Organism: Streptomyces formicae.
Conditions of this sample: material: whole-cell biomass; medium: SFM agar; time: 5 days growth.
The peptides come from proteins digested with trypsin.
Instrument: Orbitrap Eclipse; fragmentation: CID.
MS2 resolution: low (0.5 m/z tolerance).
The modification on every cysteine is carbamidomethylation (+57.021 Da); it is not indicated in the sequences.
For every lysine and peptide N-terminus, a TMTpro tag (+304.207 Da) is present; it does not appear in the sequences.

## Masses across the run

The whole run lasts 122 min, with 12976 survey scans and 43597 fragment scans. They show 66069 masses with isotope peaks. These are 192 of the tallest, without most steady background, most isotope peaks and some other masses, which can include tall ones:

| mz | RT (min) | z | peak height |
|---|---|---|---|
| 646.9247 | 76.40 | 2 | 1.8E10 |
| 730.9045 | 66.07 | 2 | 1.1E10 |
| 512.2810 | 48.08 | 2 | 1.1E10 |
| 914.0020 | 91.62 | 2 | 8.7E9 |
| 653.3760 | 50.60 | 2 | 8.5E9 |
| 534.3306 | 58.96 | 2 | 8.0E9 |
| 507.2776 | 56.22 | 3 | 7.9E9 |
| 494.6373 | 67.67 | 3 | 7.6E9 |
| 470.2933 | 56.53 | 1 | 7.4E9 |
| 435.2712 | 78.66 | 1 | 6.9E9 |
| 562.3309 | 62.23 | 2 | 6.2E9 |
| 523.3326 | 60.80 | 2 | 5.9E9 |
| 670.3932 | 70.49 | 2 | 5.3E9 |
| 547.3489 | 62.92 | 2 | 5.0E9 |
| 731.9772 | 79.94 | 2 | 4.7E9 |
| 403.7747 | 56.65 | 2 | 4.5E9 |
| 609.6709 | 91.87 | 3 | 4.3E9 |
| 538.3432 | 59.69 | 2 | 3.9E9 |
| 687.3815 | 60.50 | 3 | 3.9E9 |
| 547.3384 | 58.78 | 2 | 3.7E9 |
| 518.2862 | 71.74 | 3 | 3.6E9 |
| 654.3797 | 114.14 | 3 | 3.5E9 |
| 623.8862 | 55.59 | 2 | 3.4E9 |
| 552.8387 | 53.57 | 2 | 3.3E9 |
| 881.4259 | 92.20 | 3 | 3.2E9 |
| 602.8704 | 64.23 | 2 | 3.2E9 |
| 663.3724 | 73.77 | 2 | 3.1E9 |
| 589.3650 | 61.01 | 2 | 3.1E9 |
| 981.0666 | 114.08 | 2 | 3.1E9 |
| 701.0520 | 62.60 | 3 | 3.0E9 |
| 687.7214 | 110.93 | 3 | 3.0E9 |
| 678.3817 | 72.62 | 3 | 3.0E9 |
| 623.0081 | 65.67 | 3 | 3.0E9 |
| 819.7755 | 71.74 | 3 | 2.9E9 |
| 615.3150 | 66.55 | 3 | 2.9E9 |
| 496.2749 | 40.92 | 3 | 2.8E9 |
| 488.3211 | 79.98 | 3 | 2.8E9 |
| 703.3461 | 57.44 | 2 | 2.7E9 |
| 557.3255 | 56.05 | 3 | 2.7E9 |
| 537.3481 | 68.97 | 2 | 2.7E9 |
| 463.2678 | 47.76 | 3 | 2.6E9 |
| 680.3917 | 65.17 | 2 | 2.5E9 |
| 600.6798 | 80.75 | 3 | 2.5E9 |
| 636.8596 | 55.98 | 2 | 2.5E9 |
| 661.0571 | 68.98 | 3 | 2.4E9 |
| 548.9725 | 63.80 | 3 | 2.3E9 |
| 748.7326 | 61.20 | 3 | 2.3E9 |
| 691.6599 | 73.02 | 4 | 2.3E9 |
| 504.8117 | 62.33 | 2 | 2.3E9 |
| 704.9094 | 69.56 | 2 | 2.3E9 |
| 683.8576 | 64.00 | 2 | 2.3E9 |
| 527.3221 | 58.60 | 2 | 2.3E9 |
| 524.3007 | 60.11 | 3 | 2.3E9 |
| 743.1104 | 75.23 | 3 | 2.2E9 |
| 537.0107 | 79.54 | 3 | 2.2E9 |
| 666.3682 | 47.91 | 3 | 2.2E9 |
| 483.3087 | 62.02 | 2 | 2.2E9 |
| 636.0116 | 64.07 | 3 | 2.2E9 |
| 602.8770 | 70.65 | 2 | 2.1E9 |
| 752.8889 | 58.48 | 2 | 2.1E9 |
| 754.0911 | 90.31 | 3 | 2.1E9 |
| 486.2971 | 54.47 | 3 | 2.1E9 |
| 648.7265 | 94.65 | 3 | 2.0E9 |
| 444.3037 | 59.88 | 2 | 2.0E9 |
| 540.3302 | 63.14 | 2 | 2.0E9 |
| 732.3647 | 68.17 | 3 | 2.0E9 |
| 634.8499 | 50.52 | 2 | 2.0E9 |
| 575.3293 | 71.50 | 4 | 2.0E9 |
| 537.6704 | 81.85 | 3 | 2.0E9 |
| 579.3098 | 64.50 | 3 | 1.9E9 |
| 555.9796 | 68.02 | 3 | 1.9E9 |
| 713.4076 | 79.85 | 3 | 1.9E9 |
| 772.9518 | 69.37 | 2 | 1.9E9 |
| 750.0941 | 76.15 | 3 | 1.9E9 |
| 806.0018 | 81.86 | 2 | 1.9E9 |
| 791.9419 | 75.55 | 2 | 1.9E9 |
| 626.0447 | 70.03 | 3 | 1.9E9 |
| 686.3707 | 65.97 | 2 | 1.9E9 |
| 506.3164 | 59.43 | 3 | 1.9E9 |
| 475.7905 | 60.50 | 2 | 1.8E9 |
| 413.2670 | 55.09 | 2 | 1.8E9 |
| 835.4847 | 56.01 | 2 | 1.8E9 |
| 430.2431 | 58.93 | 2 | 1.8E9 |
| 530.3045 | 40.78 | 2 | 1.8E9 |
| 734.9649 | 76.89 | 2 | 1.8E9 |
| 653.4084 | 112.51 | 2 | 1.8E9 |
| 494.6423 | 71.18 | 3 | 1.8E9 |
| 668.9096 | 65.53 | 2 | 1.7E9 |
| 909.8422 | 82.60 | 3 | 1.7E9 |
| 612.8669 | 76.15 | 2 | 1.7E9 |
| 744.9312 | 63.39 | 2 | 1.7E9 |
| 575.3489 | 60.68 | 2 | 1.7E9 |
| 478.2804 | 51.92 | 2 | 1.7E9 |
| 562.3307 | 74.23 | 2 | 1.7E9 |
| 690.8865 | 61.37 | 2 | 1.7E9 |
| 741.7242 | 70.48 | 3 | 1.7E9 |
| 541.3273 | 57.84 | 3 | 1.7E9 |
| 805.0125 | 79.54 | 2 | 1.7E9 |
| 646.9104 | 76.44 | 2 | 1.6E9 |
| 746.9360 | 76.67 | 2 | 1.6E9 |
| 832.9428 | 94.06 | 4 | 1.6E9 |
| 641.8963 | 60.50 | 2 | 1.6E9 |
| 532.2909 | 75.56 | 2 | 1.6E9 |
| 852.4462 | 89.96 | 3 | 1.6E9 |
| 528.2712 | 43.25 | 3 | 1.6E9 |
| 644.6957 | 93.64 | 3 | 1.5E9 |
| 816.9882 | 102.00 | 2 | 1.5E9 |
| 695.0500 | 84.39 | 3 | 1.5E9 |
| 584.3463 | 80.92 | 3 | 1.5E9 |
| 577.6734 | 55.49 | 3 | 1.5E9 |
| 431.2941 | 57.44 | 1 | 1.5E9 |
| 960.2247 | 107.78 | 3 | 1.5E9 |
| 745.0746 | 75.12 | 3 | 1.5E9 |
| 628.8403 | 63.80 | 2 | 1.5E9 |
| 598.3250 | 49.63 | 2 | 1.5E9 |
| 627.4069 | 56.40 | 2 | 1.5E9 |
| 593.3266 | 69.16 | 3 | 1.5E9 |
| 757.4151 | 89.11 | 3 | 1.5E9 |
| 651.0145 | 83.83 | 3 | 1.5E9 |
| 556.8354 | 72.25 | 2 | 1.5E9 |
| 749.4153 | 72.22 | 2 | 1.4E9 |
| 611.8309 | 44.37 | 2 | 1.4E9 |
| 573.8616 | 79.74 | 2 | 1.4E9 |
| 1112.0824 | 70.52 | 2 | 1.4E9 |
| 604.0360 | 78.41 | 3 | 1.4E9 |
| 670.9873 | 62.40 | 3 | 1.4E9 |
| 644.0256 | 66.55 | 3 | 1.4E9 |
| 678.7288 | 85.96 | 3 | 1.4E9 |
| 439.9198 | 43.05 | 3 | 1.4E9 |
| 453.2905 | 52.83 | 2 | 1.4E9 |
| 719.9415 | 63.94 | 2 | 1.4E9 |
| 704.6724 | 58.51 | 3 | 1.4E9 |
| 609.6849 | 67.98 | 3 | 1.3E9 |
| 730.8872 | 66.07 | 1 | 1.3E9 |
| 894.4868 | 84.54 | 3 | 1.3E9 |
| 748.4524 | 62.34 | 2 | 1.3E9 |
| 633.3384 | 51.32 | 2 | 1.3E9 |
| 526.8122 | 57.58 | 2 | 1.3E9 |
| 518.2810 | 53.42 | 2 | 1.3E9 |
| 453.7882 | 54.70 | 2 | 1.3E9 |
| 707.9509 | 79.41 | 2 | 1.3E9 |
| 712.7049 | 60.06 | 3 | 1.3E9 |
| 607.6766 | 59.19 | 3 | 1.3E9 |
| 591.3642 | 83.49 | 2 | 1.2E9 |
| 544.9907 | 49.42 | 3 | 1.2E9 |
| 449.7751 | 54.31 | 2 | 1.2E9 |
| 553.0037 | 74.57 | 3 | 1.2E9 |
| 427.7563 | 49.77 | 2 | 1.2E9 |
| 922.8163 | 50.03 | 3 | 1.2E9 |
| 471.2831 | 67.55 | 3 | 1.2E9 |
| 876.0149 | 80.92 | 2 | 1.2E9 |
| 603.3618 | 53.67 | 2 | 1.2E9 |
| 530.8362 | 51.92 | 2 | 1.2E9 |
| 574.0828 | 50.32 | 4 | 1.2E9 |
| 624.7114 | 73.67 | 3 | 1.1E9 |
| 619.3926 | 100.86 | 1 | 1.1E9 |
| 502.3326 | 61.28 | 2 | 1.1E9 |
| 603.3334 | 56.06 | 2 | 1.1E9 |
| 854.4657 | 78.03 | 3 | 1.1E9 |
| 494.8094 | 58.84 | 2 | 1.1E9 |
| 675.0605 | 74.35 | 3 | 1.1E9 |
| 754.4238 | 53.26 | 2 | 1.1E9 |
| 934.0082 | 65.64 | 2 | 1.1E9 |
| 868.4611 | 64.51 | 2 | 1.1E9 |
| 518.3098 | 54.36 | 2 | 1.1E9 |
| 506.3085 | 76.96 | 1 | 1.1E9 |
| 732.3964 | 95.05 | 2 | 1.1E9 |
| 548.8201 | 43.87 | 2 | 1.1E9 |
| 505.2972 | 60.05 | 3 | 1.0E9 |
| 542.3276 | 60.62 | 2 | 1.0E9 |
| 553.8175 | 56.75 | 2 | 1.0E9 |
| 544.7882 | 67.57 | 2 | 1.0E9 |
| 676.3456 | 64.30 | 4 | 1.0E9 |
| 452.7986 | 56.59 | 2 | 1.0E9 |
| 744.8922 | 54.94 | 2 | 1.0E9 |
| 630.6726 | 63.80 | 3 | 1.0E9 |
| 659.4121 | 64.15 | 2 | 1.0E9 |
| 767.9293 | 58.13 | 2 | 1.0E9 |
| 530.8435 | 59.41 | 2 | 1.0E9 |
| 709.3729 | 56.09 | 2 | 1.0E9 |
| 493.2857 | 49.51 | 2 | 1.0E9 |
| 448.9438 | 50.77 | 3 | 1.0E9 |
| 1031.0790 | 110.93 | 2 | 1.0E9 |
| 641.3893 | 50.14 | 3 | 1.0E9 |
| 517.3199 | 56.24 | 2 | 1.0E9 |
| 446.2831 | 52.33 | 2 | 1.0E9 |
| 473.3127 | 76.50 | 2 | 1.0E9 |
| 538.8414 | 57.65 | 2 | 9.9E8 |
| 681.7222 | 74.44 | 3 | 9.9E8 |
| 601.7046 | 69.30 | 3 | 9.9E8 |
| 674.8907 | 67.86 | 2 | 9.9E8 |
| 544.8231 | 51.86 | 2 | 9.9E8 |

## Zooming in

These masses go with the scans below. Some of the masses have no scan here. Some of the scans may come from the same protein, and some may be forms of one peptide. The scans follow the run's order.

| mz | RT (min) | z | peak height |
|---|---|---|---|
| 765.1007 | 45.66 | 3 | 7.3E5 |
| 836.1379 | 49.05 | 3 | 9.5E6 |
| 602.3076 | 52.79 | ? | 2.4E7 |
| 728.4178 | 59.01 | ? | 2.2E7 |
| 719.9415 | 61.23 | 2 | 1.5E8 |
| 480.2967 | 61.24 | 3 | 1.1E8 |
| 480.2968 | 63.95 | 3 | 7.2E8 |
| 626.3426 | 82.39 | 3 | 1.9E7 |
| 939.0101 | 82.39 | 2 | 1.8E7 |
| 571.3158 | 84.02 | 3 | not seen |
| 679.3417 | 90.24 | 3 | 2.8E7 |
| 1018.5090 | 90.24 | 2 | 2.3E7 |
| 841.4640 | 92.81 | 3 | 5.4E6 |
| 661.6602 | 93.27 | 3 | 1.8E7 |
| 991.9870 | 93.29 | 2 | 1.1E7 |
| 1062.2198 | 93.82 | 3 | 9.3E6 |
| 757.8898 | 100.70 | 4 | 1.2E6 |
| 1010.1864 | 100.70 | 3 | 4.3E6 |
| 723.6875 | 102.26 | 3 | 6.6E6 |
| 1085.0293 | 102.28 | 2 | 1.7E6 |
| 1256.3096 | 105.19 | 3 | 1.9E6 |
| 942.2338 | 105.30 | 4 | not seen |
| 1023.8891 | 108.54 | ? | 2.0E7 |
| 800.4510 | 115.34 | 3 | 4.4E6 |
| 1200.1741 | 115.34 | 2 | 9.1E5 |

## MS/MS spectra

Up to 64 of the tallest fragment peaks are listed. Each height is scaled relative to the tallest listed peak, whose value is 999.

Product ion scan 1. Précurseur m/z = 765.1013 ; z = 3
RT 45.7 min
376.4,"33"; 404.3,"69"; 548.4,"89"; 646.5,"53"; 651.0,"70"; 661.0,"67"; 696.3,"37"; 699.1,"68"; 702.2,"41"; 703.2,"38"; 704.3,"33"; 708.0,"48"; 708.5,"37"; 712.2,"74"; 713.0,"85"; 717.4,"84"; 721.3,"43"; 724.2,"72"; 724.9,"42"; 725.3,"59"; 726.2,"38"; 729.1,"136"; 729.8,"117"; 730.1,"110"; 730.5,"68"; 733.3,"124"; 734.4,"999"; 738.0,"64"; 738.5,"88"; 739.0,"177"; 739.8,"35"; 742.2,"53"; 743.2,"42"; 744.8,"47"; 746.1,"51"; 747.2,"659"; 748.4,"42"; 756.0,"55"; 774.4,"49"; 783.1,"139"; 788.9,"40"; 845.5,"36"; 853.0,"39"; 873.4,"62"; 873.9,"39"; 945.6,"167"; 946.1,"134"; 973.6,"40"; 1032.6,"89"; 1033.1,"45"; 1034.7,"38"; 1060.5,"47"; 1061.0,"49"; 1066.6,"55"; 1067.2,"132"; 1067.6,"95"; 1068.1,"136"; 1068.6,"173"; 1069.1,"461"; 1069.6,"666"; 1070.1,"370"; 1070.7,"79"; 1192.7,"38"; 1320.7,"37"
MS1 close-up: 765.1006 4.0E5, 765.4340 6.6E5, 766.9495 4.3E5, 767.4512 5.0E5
Marked peaks:
548.4: y2 +PK
1034.7: y7
1192.7: y9 +GT
1320.7: y11 +GA
661.0: y11²⁺
696.3: y12²⁺ +A
788.9: y15²⁺ +GAG
853.0: y17²⁺ +GA
945.6: y20²⁺ +GGA
404.3: b1 +V
646.5: b5
717.4: b6 +A
774.4: b7 +G
845.5: b8 +A
973.6: b10 +GA
376.4: a1
Possible sequences:
1) VGGAGAGAGAGAGTGSVSRPK	0.90

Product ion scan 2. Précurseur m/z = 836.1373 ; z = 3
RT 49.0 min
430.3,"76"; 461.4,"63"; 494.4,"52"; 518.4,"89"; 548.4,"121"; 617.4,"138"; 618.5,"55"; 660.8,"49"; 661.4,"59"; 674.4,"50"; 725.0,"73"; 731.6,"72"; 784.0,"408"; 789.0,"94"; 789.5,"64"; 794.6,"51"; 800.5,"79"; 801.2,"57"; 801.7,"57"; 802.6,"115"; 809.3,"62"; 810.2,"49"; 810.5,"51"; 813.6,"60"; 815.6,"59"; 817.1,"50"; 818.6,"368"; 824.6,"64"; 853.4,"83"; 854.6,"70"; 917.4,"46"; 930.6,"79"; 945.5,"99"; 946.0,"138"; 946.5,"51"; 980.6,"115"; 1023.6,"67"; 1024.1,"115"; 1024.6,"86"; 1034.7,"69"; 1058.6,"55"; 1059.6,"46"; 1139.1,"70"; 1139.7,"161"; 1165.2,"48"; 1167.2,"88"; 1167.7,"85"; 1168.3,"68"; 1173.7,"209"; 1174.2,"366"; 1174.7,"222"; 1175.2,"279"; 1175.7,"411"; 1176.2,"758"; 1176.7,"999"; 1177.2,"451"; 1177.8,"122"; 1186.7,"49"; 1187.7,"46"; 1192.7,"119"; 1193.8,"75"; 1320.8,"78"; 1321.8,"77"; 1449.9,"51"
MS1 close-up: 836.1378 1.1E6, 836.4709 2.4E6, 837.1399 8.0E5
Against scan 1, this peptide measures about 213.11 Da heavier. The peaks in common include scan 1's y2, y7, y9, y11, y15²⁺, y17²⁺ and y20²⁺. Shifted by that mass: scan 1's b1 to 617.4 (b4 here), b6 to 930.6 (b9 here), b8 to 1058.6 (b11 here), b10 to 1186.7 (b13 here).
Marked peaks:
548.4: y2 +PK
1034.7: y7
1192.7: y9 +GT
1320.8: y11 +GA
725.0: y13²⁺ +GA
789.0: y15²⁺ +GA
824.6: y16²⁺ +A
853.4: y17²⁺ +G
945.5: y20²⁺ +GGA
1023.6: y22²⁺ +GV
461.4: b2 +GV
518.4: b3 +G
617.4: b4 +V
674.4: b5 +G
731.6: b6 +G
802.6: b7 +A
930.6: b9 +GA
1058.6: b11 +GA
1186.7: b13 +GA
1174.7: y9-H2O
1175.7: y9-NH3
618.5: b4 iso1
1059.6: b11 iso1
1187.7: b13 iso1
1193.8: y9 iso1
1321.8: y11 iso1
Possible sequences:
1) GVGVGGAGAGAGAGAGTGSVSRPK	0.99

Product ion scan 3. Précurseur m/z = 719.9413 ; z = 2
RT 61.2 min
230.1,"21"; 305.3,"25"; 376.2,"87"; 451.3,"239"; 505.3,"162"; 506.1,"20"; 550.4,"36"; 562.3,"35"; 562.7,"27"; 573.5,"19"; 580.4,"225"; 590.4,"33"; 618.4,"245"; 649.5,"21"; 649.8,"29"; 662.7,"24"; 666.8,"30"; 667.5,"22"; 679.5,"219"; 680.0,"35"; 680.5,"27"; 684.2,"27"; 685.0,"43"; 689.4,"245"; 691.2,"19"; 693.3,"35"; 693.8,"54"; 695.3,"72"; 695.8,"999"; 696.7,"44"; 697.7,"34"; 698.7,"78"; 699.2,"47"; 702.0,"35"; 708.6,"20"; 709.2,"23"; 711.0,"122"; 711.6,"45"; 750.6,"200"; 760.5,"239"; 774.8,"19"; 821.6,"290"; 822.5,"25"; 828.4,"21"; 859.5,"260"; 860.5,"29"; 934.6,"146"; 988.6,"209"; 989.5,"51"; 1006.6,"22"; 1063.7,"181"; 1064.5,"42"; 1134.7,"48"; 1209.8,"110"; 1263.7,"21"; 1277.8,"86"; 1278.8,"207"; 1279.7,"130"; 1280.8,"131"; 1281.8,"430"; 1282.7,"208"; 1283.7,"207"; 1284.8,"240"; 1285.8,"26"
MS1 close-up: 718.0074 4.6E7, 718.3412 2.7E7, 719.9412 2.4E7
Marked peaks:
451.3: y1 +K
580.4: y2 +E
679.5: y3 +V
750.6: y4 +A
821.6: y5 +A
934.6: y6 +I
1063.7: y7 +E
376.2: b1 +A
505.3: b2 +E
618.4: b3 +I
689.4: b4 +A
760.5: b5 +A
859.5: b6 +V
988.6: b7 +E
562.3: y2-H2O
590.4: a3
711.0: parent-H2O²⁺
822.5: y5 iso1
860.5: b6 iso1
989.5: b7 iso1
Possible sequences:
1) AEIAAVEK	0.99

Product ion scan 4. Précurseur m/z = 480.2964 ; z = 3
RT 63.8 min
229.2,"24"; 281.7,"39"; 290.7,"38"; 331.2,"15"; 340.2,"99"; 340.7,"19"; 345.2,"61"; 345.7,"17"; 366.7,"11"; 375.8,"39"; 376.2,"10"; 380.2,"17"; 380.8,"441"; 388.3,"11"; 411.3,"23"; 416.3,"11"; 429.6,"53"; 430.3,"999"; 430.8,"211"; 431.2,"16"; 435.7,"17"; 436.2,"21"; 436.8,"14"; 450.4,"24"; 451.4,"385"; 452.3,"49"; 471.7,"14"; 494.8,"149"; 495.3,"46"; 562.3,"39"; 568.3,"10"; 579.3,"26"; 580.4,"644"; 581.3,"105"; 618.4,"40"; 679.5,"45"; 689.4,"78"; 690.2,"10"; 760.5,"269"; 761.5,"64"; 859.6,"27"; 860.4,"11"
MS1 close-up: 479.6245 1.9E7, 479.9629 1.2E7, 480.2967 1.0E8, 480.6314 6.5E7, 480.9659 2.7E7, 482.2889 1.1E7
Same neutral mass as scan 3, at another charge, but 3 min later. The peaks in common include scan 3's b3, b4, b5, b6, y1, y2 and y3.
Marked peaks:
451.4: y1 +K
580.4: y2 +E
290.7: y2²⁺
679.5: y3 +V
340.2: y3²⁺
375.8: y4²⁺ +A
411.3: y5²⁺ +A
618.4: b3 +AEI
689.4: b4 +A
345.2: b4²⁺
760.5: b5 +A
380.8: b5²⁺
859.6: b6 +V
430.3: b6²⁺
494.8: b7²⁺ +E
452.3: y1 iso1
581.3: y2 iso1
761.5: b5 iso1
860.4: b6 iso1
Possible sequences:
1) AEIAAVEK	0.75
2) DVVAAVEK	0.20

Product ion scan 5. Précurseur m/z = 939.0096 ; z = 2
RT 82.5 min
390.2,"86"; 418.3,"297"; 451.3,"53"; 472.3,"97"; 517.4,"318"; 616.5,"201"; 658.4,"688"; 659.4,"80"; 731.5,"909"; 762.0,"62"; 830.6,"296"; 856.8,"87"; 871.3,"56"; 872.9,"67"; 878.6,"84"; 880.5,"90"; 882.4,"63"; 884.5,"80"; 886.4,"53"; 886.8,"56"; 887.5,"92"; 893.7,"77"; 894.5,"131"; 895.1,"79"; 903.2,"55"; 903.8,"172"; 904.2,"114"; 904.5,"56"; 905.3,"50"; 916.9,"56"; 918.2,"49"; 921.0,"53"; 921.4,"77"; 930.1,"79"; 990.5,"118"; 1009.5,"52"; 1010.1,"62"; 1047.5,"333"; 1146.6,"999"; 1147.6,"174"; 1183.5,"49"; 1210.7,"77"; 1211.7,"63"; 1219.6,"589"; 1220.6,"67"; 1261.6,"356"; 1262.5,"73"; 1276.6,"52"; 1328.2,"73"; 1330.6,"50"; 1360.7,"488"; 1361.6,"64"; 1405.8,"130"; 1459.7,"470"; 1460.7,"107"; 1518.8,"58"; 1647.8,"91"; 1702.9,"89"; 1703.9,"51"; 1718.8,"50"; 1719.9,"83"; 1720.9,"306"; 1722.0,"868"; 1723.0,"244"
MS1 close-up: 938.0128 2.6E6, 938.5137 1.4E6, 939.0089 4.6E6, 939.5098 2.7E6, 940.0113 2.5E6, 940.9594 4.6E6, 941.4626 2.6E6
Marked peaks:
472.3: y4
658.4: y6 +GE
990.5: y9 +GCD
1047.5: y10 +G
1146.6: y11 +V
1261.6: y12 +D
1360.7: y13 +V
1459.7: y14 +V
418.3: b1 +L
517.4: b2 +V
616.5: b3 +V
731.5: b4 +D
830.6: b5 +V
887.5: b6 +G
1219.6: b9 +GCD
1276.6: b10 +G
1405.8: b11 +E
1518.8: b12 +L
1702.9: b14 +LA
390.2: a1
930.1: parent-H2O²⁺
659.4: y6 iso1
1147.6: y11 iso1
1220.6: b9 iso1
1262.5: y12 iso1
1361.6: y13 iso1
1460.7: y14 iso1
1703.9: b14 iso1
Possible sequences:
1) LVVDVGGCDGELLAR	0.99

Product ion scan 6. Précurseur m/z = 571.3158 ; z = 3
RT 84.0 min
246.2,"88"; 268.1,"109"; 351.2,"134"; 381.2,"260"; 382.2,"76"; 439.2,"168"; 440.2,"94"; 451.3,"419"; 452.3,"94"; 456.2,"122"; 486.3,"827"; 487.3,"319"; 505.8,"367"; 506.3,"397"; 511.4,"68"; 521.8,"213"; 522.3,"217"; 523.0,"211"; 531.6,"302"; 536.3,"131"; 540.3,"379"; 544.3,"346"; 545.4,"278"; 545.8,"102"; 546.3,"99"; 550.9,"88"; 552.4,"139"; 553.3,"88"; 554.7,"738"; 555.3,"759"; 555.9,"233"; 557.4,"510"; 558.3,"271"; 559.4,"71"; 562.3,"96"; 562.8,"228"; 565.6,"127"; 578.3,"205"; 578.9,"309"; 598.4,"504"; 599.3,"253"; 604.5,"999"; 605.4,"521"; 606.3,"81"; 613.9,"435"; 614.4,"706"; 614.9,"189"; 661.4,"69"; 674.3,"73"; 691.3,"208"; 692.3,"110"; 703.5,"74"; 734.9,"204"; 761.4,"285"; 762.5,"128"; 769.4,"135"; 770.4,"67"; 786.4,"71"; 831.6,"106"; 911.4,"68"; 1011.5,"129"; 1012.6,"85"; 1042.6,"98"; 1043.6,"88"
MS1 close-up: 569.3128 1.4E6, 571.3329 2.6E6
Marked peaks:
486.3: y4
557.4: y5 +A
1011.5: y9
506.3: y9²⁺
554.7: y10²⁺ +P
604.5: b2 +WL
1042.6: b6
521.8: b6²⁺
578.3: b7²⁺ +L
613.9: b8²⁺ +A
769.4: b11²⁺ +PVD
565.6: parent-H2O³⁺
487.3: y4 iso1
605.4: b2 iso1
1012.6: y9 iso1
Possible sequences:
1) WLPPEDLAPVDR	0.90

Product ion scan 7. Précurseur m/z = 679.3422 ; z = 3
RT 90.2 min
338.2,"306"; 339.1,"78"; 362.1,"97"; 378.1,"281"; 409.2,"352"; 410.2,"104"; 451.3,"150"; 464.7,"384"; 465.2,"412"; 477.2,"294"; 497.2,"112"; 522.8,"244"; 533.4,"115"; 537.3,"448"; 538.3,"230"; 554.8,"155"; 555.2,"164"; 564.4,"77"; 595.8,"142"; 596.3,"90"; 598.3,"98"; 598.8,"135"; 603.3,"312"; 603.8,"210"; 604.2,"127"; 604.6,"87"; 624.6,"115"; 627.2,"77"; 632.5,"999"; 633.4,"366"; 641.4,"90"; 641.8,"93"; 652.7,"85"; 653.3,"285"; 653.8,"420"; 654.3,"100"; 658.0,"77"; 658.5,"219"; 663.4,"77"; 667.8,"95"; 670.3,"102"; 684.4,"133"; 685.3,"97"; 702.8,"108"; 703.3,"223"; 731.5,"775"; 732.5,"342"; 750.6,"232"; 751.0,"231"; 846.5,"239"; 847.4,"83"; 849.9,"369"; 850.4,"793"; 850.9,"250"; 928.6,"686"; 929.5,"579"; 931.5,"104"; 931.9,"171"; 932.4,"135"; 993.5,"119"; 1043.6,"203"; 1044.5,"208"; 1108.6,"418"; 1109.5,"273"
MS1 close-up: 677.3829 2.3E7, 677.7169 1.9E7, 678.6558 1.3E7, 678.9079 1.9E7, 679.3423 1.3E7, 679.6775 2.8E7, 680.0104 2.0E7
Marked peaks:
338.2: y2 +YR
409.2: y3 +A
537.3: y4 +Q
684.4: y5 +F
928.6: y7 +PF
464.7: y7²⁺
1043.6: y8 +D
595.8: y9²⁺ +M(+15.99)
653.3: y10²⁺ +D
702.8: y11²⁺ +V
533.4: b2 +DL
632.5: b3 +V
731.5: b4 +V
846.5: b5 +D
993.5: b6 +M(+15.99)
1108.6: b7 +D
554.8: b7²⁺
603.3: b8²⁺ +P
750.6: b10²⁺ +FF
849.9: b12²⁺ +QA
931.9: b13²⁺ +Y
410.2: y3 iso1
633.4: b3 iso1
732.5: b4 iso1
847.4: b5 iso1
1109.5: b7 iso1
Possible sequences:
1) DLVVDM(+15.99)DPFFQAYR	0.99

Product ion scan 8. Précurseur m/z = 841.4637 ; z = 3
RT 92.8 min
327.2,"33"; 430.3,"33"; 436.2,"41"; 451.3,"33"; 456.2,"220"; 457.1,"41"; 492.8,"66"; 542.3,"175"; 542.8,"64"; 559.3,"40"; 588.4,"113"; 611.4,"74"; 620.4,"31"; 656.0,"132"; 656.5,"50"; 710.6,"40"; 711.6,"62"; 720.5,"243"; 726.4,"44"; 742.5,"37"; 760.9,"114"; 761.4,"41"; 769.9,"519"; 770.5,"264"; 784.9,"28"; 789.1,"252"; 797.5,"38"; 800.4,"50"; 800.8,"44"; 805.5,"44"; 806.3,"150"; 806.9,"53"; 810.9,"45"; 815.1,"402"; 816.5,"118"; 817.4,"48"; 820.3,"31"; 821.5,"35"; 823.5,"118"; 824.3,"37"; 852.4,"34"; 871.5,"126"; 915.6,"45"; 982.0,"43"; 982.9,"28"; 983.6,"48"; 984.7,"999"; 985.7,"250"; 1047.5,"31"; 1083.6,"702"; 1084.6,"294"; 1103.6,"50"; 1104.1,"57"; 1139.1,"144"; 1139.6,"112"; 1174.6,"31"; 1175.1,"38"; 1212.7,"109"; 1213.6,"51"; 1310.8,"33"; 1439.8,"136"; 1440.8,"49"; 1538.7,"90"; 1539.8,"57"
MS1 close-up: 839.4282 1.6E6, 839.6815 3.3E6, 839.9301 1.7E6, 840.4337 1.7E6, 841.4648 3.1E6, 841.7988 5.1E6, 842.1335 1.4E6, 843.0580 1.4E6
Marked peaks:
430.3: y4
559.3: y5 +E
816.5: y8 +DAA
915.6: y9 +V
1083.6: y11 +PA
1212.7: y12 +E
1538.7: y16
769.9: y16²⁺
588.4: b3 +LGL
800.4: b5 +PD
871.5: b6 +A
984.7: b7 +L
1310.8: b11
656.0: b11²⁺
1439.8: b12 +E
720.5: b12²⁺
1103.6: b20²⁺
1139.1: b21²⁺ +A
1174.6: b22²⁺ +A
760.9: y16-H2O²⁺
711.6: b12-H2O²⁺
542.3: y11²⁺ or y5-NH3
985.7: b7 iso1
1084.6: y11 iso1
1213.6: y12 iso1
1440.8: b12 iso1
1539.8: y16 iso1
Possible sequences:
1) LGLPDALPTGAEPAVDAAELAAR	0.90

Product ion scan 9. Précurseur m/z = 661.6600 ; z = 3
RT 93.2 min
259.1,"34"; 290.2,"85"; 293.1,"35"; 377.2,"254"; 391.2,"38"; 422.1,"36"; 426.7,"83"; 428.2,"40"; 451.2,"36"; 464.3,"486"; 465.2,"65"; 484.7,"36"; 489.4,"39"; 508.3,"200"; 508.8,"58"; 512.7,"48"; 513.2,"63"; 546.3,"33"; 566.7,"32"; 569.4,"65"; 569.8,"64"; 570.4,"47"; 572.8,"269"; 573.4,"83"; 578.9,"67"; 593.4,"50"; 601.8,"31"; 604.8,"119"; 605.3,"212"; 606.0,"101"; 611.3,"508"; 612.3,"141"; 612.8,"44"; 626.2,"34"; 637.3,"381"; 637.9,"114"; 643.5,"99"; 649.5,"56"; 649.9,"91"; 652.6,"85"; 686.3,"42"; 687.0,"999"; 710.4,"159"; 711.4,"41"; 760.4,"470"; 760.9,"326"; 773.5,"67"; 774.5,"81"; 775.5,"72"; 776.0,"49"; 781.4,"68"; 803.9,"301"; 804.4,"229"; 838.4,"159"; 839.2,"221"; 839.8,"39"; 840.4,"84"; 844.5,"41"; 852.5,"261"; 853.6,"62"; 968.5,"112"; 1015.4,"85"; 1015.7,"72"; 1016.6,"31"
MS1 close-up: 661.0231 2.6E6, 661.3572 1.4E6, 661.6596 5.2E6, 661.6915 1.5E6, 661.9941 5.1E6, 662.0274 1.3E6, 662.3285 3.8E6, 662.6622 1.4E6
Marked peaks:
290.2: y2 +DR
377.2: y3 +S
464.3: y4 +S
611.3: y5 +F
710.4: y6 +V
968.5: y8 +EE
484.7: y8²⁺
601.8: y10²⁺ +AY
489.4: b2 +LA
781.4: b4 +YE
852.5: b5 +A
426.7: b5²⁺
1015.7: b6 +Y
508.3: b6²⁺
572.8: b7²⁺ +E
637.3: b8²⁺ +E
687.0: b9²⁺ +V
760.4: b10²⁺ +F
803.9: b11²⁺ +S
774.5: y13-H2O²⁺
838.4: b12-H2O²⁺
465.2: y4 iso1
612.3: y5 iso1
711.4: y6 iso1
853.6: b5 iso1
1016.6: b6 iso1
Possible sequences:
1) LAYEAYEEVFSSDR	0.99

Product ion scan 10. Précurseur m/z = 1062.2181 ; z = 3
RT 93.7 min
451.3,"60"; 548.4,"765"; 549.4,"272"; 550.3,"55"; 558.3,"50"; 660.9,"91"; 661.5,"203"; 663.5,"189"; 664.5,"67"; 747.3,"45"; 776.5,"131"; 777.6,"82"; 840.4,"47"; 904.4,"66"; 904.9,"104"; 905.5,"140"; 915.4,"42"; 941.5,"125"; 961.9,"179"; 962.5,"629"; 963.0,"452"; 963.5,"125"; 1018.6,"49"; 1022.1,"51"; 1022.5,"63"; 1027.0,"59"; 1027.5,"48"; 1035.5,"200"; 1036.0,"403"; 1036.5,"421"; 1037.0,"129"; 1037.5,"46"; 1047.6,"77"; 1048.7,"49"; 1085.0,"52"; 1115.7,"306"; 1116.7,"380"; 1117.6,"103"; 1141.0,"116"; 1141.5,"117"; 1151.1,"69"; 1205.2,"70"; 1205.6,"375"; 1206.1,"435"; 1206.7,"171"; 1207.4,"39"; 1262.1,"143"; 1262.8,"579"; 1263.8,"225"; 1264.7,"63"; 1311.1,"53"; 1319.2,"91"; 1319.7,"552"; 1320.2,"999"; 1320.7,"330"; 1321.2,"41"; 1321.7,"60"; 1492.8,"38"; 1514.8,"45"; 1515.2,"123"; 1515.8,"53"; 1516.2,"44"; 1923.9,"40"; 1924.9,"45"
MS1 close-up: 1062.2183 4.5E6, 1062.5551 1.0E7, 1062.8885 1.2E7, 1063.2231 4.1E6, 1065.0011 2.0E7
Marked peaks:
451.3: y1 +K
548.4: y2 +P
663.5: y3 +D
776.5: y4 +I
905.5: y5 +E
1018.6: y6 +L
1115.7: y7 +P
558.3: y7²⁺
1262.8: y8 +F
1047.6: b6
660.9: b9²⁺ +SAD
1492.8: b11 +AT
904.9: b13²⁺ +WE
961.9: b14²⁺ +D
1035.5: b15²⁺ +F
1141.0: b17²⁺ +PL
1205.2: b18²⁺ +E
1262.1: b19²⁺ +I
1319.2: b20²⁺ +D
1116.7: b7-H2O
549.4: y2 iso1
664.5: y3 iso1
777.6: y4 iso1
1048.7: b6 iso1
1263.8: y8 iso1
Possible sequences:
1) RFNPEVSADATWEDFPLEIDPK	0.99

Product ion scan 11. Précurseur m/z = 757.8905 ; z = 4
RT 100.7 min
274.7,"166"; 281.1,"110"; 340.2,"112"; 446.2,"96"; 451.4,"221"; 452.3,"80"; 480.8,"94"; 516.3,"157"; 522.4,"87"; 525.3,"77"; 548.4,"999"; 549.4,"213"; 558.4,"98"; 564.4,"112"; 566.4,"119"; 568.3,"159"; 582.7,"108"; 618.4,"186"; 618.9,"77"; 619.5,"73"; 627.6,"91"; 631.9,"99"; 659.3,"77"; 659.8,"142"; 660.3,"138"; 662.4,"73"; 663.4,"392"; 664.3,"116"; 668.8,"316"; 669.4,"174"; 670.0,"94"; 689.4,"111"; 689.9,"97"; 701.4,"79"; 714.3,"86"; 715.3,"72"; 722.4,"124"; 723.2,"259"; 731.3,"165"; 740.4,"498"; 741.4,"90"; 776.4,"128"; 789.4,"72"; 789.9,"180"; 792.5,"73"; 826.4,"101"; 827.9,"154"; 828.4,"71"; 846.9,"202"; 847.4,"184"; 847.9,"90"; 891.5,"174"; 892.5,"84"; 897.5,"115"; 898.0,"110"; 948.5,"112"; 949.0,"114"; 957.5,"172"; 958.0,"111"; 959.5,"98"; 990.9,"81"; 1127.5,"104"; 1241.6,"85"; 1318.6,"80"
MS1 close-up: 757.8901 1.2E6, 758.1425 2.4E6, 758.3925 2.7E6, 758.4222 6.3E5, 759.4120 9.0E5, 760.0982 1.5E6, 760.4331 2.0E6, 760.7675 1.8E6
Relative to scan 10, this peptide measures about 156.10 Da lighter. Shared peaks include that scan's y1, y2, y4 and y7²⁺. Moved by the same mass, divided by the ion's charge: that scan's b6 to 891.5 (b5 here), b13²⁺ to 826.4 (b12²⁺ here), b15²⁺ to 957.5 (b14²⁺ here).
Marked peaks:
451.4: y1 +K
548.4: y2 +P
776.4: y4 +ID
558.4: y7²⁺ +PLE
631.9: y8²⁺ +F
689.4: y9²⁺ +D
846.9: y11²⁺ +WE
897.5: y12²⁺ +T
566.4: b2 +FN
792.5: b4 +PE
891.5: b5 +V
525.3: b7²⁺ +SA
668.8: b10²⁺ +DAT
826.4: b12²⁺ +WE
957.5: b14²⁺ +DF
1318.6: b10-H2O
659.8: b10-H2O²⁺
948.5: b14-H2O²⁺
663.4: y3 or b3
549.4: y2 iso1
892.5: b5 iso1
Possible sequences:
1) FNPEVSADATWEDFPLEIDPK	0.99

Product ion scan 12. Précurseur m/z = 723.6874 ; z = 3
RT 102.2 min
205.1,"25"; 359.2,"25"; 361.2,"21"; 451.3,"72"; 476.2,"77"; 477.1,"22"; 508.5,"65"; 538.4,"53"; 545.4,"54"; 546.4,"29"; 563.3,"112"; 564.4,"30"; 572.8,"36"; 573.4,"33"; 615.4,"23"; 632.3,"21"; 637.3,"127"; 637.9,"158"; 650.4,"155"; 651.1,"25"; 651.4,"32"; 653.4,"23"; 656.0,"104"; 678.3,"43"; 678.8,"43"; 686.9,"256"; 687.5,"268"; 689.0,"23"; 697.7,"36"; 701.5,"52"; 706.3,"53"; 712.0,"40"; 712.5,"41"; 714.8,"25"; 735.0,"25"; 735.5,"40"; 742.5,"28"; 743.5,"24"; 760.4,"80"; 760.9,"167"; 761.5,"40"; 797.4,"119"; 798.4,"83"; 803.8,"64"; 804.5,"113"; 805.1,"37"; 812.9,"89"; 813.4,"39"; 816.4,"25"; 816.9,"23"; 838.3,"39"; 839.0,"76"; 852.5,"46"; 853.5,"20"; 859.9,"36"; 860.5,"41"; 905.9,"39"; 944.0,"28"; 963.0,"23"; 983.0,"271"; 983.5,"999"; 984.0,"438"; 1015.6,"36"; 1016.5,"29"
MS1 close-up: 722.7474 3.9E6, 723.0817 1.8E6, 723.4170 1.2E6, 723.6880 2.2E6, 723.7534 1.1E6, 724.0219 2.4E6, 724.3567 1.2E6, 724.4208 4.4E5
Against scan 9, the neutral mass is about 186.08 Da heavier. Shared peaks include that scan's b5, b6, b8²⁺ and b9²⁺. Moved by the same mass: scan 9's y2 to 476.2 (y3 here), y3 to 563.3 (y4 here), y4 to 650.4 (y5 here), y5 to 797.4 (y6 here).
Marked peaks:
205.1: y1 +W
361.2: y2 +R
476.2: y3 +D
563.3: y4 +S
650.4: y5 +S
797.4: y6 +F
852.5: b5
1015.6: b6 +Y
637.3: b8²⁺ +EE
686.9: b9²⁺ +V
983.5: b14²⁺
632.3: y5-H2O
477.1: y3 iso1
564.4: y4 iso1
853.5: b5 iso1
1016.5: b6 iso1
Possible sequences:
1) LAYEAYEEVFSSDRW	0.90

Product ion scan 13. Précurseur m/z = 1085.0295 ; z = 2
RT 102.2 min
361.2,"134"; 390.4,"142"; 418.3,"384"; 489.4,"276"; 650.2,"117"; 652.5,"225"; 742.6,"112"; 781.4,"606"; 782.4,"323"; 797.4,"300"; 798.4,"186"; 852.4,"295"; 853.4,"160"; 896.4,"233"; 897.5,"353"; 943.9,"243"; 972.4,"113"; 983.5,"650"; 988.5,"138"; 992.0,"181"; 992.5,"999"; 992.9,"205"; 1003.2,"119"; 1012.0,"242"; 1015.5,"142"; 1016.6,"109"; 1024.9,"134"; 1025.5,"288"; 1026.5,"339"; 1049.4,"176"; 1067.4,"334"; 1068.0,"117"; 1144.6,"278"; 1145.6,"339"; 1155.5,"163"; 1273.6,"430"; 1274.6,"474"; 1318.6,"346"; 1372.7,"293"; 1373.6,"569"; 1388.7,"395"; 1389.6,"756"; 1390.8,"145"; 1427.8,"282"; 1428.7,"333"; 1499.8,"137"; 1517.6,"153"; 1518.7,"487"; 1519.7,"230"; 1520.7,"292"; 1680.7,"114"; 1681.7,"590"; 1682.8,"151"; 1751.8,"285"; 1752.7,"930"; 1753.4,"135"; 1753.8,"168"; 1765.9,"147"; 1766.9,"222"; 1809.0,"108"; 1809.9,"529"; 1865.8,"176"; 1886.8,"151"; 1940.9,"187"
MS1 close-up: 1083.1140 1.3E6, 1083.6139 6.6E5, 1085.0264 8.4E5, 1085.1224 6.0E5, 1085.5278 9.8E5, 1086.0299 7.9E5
Same neutral mass as scan 12, at another charge and at about the same time. The peaks in common include that scan's b5, b6, y2, y5 and y6.
Marked peaks:
361.2: y2 +RW
650.2: y5 +SSD
797.4: y6 +F
896.4: y7 +V
1025.5: y8 +E
1388.7: y11 +AYE
1517.6: y12 +E
1680.7: y13 +Y
1751.8: y14 +A
418.3: b1 +L
489.4: b2 +A
652.5: b3 +Y
781.4: b4 +E
852.4: b5 +A
1015.5: b6 +Y
1144.6: b7 +E
1273.6: b8 +E
1372.7: b9 +V
1809.0: b13
390.4: a1
782.4: b4 iso1
798.4: y6 iso1
853.4: b5 iso1
1016.6: b6 iso1
Possible sequences:
1) LAYEAYEEVFSSDRW	0.99

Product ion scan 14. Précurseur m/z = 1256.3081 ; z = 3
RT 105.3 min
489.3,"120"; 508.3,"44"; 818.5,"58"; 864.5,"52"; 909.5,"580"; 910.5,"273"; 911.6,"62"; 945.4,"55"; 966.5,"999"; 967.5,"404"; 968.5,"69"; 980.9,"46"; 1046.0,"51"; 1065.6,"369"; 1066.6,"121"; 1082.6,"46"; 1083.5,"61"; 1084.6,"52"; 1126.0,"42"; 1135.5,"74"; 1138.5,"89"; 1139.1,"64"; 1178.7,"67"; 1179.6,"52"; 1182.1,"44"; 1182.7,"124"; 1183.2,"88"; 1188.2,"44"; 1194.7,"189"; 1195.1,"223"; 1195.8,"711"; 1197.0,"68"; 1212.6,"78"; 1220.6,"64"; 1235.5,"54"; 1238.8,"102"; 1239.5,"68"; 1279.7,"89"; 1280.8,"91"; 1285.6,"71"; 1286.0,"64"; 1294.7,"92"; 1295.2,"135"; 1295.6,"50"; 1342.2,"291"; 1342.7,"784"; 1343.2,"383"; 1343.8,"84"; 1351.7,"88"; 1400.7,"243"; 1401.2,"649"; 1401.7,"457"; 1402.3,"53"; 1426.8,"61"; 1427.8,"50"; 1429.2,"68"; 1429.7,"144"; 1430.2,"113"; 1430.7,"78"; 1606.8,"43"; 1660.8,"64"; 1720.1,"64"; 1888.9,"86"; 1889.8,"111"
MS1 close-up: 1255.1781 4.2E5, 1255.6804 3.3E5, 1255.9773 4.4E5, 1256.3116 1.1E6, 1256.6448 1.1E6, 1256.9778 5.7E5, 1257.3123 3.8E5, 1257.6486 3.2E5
Marked peaks:
508.3: y2 +GK
909.5: y6
966.5: y7 +G
1065.6: y8 +V
1178.7: y9 +L
1279.7: y10 +T
1342.7: y23²⁺
1083.5: b8
1426.8: b11 +DDL
1660.8: b13 +SF
1888.9: b15 +EV
1194.7: b20²⁺
1294.7: b22²⁺ +VT
1351.7: b23²⁺ +L
1401.2: b24²⁺ +V
1429.2: b25²⁺ +G
910.5: y6 iso1
967.5: y7 iso1
1066.6: y8 iso1
1084.6: b8 iso1
1179.6: y9 iso1
1427.8: b11 iso1
1889.8: b15 iso1
Possible sequences:
1) YADGTTAVDDLSFEVAEGELVTLVGPSGCGK picked at isotope +1	0.90

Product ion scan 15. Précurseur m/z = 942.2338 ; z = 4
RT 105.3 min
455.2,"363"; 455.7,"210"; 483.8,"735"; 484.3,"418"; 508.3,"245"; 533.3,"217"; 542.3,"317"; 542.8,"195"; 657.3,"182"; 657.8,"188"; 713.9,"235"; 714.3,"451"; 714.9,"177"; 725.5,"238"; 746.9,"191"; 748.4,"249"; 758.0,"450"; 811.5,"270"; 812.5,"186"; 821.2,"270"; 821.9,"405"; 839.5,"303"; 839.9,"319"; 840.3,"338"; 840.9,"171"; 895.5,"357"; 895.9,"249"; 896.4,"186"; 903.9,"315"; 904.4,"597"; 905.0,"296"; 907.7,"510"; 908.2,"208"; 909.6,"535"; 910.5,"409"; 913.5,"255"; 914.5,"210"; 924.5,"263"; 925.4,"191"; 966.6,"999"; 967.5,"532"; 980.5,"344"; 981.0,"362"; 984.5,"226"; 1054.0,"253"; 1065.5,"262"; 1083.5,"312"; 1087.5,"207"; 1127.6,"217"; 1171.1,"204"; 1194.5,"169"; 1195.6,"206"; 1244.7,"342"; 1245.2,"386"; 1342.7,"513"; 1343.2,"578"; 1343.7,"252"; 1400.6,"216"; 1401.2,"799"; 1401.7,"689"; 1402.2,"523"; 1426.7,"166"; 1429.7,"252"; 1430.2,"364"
Marked peaks:
508.3: y2 +GK
725.5: y4 +GC
909.6: y6 +PS
455.2: y6²⁺
966.6: y7 +G
1065.5: y8 +V
839.5: y14²⁺
904.4: y15²⁺ +E
1054.0: y18²⁺ +EVA
1171.1: y20²⁺ +SF
913.5: b6
984.5: b7 +A
1083.5: b8 +V
1426.7: b11 +DDL
980.5: b16²⁺
1194.5: b20²⁺
1400.6: b24²⁺
967.5: y7 iso1
Possible sequences:
1) YADGTTAVDDLSFEVAEGELVTLVGPSGCGK	0.90

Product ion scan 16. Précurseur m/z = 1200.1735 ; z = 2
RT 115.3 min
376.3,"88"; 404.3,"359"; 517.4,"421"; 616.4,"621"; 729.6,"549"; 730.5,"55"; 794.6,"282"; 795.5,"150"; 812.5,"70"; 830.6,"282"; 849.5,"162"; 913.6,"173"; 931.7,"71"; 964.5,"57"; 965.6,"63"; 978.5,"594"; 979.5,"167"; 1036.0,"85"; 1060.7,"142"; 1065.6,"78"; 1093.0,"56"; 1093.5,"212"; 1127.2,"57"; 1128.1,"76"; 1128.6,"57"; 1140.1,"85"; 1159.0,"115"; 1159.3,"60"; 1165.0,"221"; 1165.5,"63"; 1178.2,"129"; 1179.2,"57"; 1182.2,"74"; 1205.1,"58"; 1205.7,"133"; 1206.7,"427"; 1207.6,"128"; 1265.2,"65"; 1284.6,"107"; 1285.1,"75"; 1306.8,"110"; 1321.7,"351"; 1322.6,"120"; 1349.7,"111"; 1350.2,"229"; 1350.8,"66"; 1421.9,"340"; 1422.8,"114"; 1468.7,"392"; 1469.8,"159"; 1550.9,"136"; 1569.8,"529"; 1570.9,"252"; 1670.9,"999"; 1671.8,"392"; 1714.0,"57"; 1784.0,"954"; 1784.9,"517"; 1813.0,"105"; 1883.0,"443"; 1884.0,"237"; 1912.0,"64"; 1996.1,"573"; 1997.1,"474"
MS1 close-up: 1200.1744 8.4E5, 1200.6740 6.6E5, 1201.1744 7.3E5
Marked peaks:
849.5: y7
978.5: y8 +E
1093.5: y9 +D
1206.7: y10 +L
1321.7: y11 +D
1468.7: y12 +F
1569.8: y13 +T
1670.9: y14 +T
1784.0: y15 +L
1883.0: y16 +V
1996.1: y17 +L
404.3: b1 +V
517.4: b2 +L
616.4: b3 +V
729.6: b4 +L
830.6: b5 +T
931.7: b6 +T
1306.8: b9 +FDL
1421.9: b10 +D
1550.9: b11 +E
1714.0: b12 +Y
1813.0: b13 +V
1912.0: b14 +V
812.5: b5-H2O
913.6: b6-H2O
1060.7: b7-H2O
376.3: a1
730.5: b4 iso1
979.5: y8 iso1
1207.6: y10 iso1
1322.6: y11 iso1
1422.8: b10 iso1
1469.8: y12 iso1
1570.9: y13 iso1
1671.8: y14 iso1
1784.9: y15 iso1
1884.0: y16 iso1
1997.1: y17 iso1
Possible sequences:
1) VLVLTTFDLDEYVVEALR	0.99

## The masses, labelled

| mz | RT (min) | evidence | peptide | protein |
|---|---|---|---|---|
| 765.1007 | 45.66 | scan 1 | VGGAGAGAGAGAGTGSVSRPK | tmk |
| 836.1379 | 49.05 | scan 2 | GVGVGGAGAGAGAGAGTGSVSRPK | tmk |
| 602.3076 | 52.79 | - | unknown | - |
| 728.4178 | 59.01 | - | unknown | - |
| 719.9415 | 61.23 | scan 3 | AEIAAVEK | tal |
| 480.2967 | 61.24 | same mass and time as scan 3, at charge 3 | AEIAAVEK | tal |
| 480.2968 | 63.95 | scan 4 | AEIAAVEK (uncertain) | tal, if the peptide is right |
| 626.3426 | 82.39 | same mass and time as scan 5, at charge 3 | LVVDVGGCDGELLAR | O-methyltransferase (A0A291QN97) |
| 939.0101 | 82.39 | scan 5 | LVVDVGGCDGELLAR | O-methyltransferase (A0A291QN97) |
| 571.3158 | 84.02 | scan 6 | WLPPEDLAPVDR | Uroporphyrinogen-III synthase / response regulator (A0A291Q926) |
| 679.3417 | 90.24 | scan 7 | DLVVDM(+15.99)DPFFQAYR | Fumarate reductase iron-sulfur subunit (A0A291QEN2) |
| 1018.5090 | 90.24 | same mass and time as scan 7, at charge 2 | DLVVDM(+15.99)DPFFQAYR | Fumarate reductase iron-sulfur subunit (A0A291QEN2) |
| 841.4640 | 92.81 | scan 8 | LGLPDALPTGAEPAVDAAELAAR | O-methyltransferase (A0A291QN97) |
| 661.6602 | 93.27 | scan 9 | LAYEAYEEVFSSDR | tal |
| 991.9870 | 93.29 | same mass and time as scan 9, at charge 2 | LAYEAYEEVFSSDR | tal |
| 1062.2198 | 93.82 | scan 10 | RFNPEVSADATWEDFPLEIDPK | Fumarate reductase iron-sulfur subunit (A0A291QEN2) |
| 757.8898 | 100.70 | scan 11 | FNPEVSADATWEDFPLEIDPK | Fumarate reductase iron-sulfur subunit (A0A291QEN2) |
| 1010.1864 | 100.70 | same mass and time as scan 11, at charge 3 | FNPEVSADATWEDFPLEIDPK | Fumarate reductase iron-sulfur subunit (A0A291QEN2) |
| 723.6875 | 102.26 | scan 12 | LAYEAYEEVFSSDRW | tal |
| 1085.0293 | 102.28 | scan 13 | LAYEAYEEVFSSDRW | tal |
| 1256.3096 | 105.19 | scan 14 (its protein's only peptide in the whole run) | YADGTTAVDDLSFEVAEGELVTLVGPSGCGK picked at isotope +1 | ABC-type quaternary amine transporter (A0A291QCP8) (rests on one peptide) |
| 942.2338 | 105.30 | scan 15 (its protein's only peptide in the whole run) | YADGTTAVDDLSFEVAEGELVTLVGPSGCGK | ABC-type quaternary amine transporter (A0A291QCP8) (rests on one peptide) |
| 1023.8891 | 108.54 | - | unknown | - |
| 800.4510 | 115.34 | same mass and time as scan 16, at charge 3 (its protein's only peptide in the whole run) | VLVLTTFDLDEYVVEALR | Response regulator transcription factor (A0ABY3WPU1) (rests on one peptide) |
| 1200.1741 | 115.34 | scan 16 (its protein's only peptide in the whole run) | VLVLTTFDLDEYVVEALR | Response regulator transcription factor (A0ABY3WPU1) (rests on one peptide) |

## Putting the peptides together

- Scans 1 and 2: 2 peptides of Thymidylate kinase (tmk, A0A291QD58). These scans cover residues 879-902 of its 1074 residues.
- Scans 3, 9, 12 and 13: 3 peptides of Transaldolase (tal, A0A291Q5R4). These scans cover residues 237-251 and 322-329 of its 372 residues. Scan 4 may belong here too.
- Scans 5 and 8: 2 peptides of O-methyltransferase (KY5_8024, A0A291QN97). These scans cover residues 265-287 and 408-422 of its 579 residues.
- Scans 7, 10 and 11: 3 peptides of Fumarate reductase iron-sulfur subunit (KY5_4958c, A0A291QEN2). These scans cover residues 31-52 and 122-135 of its 256 residues.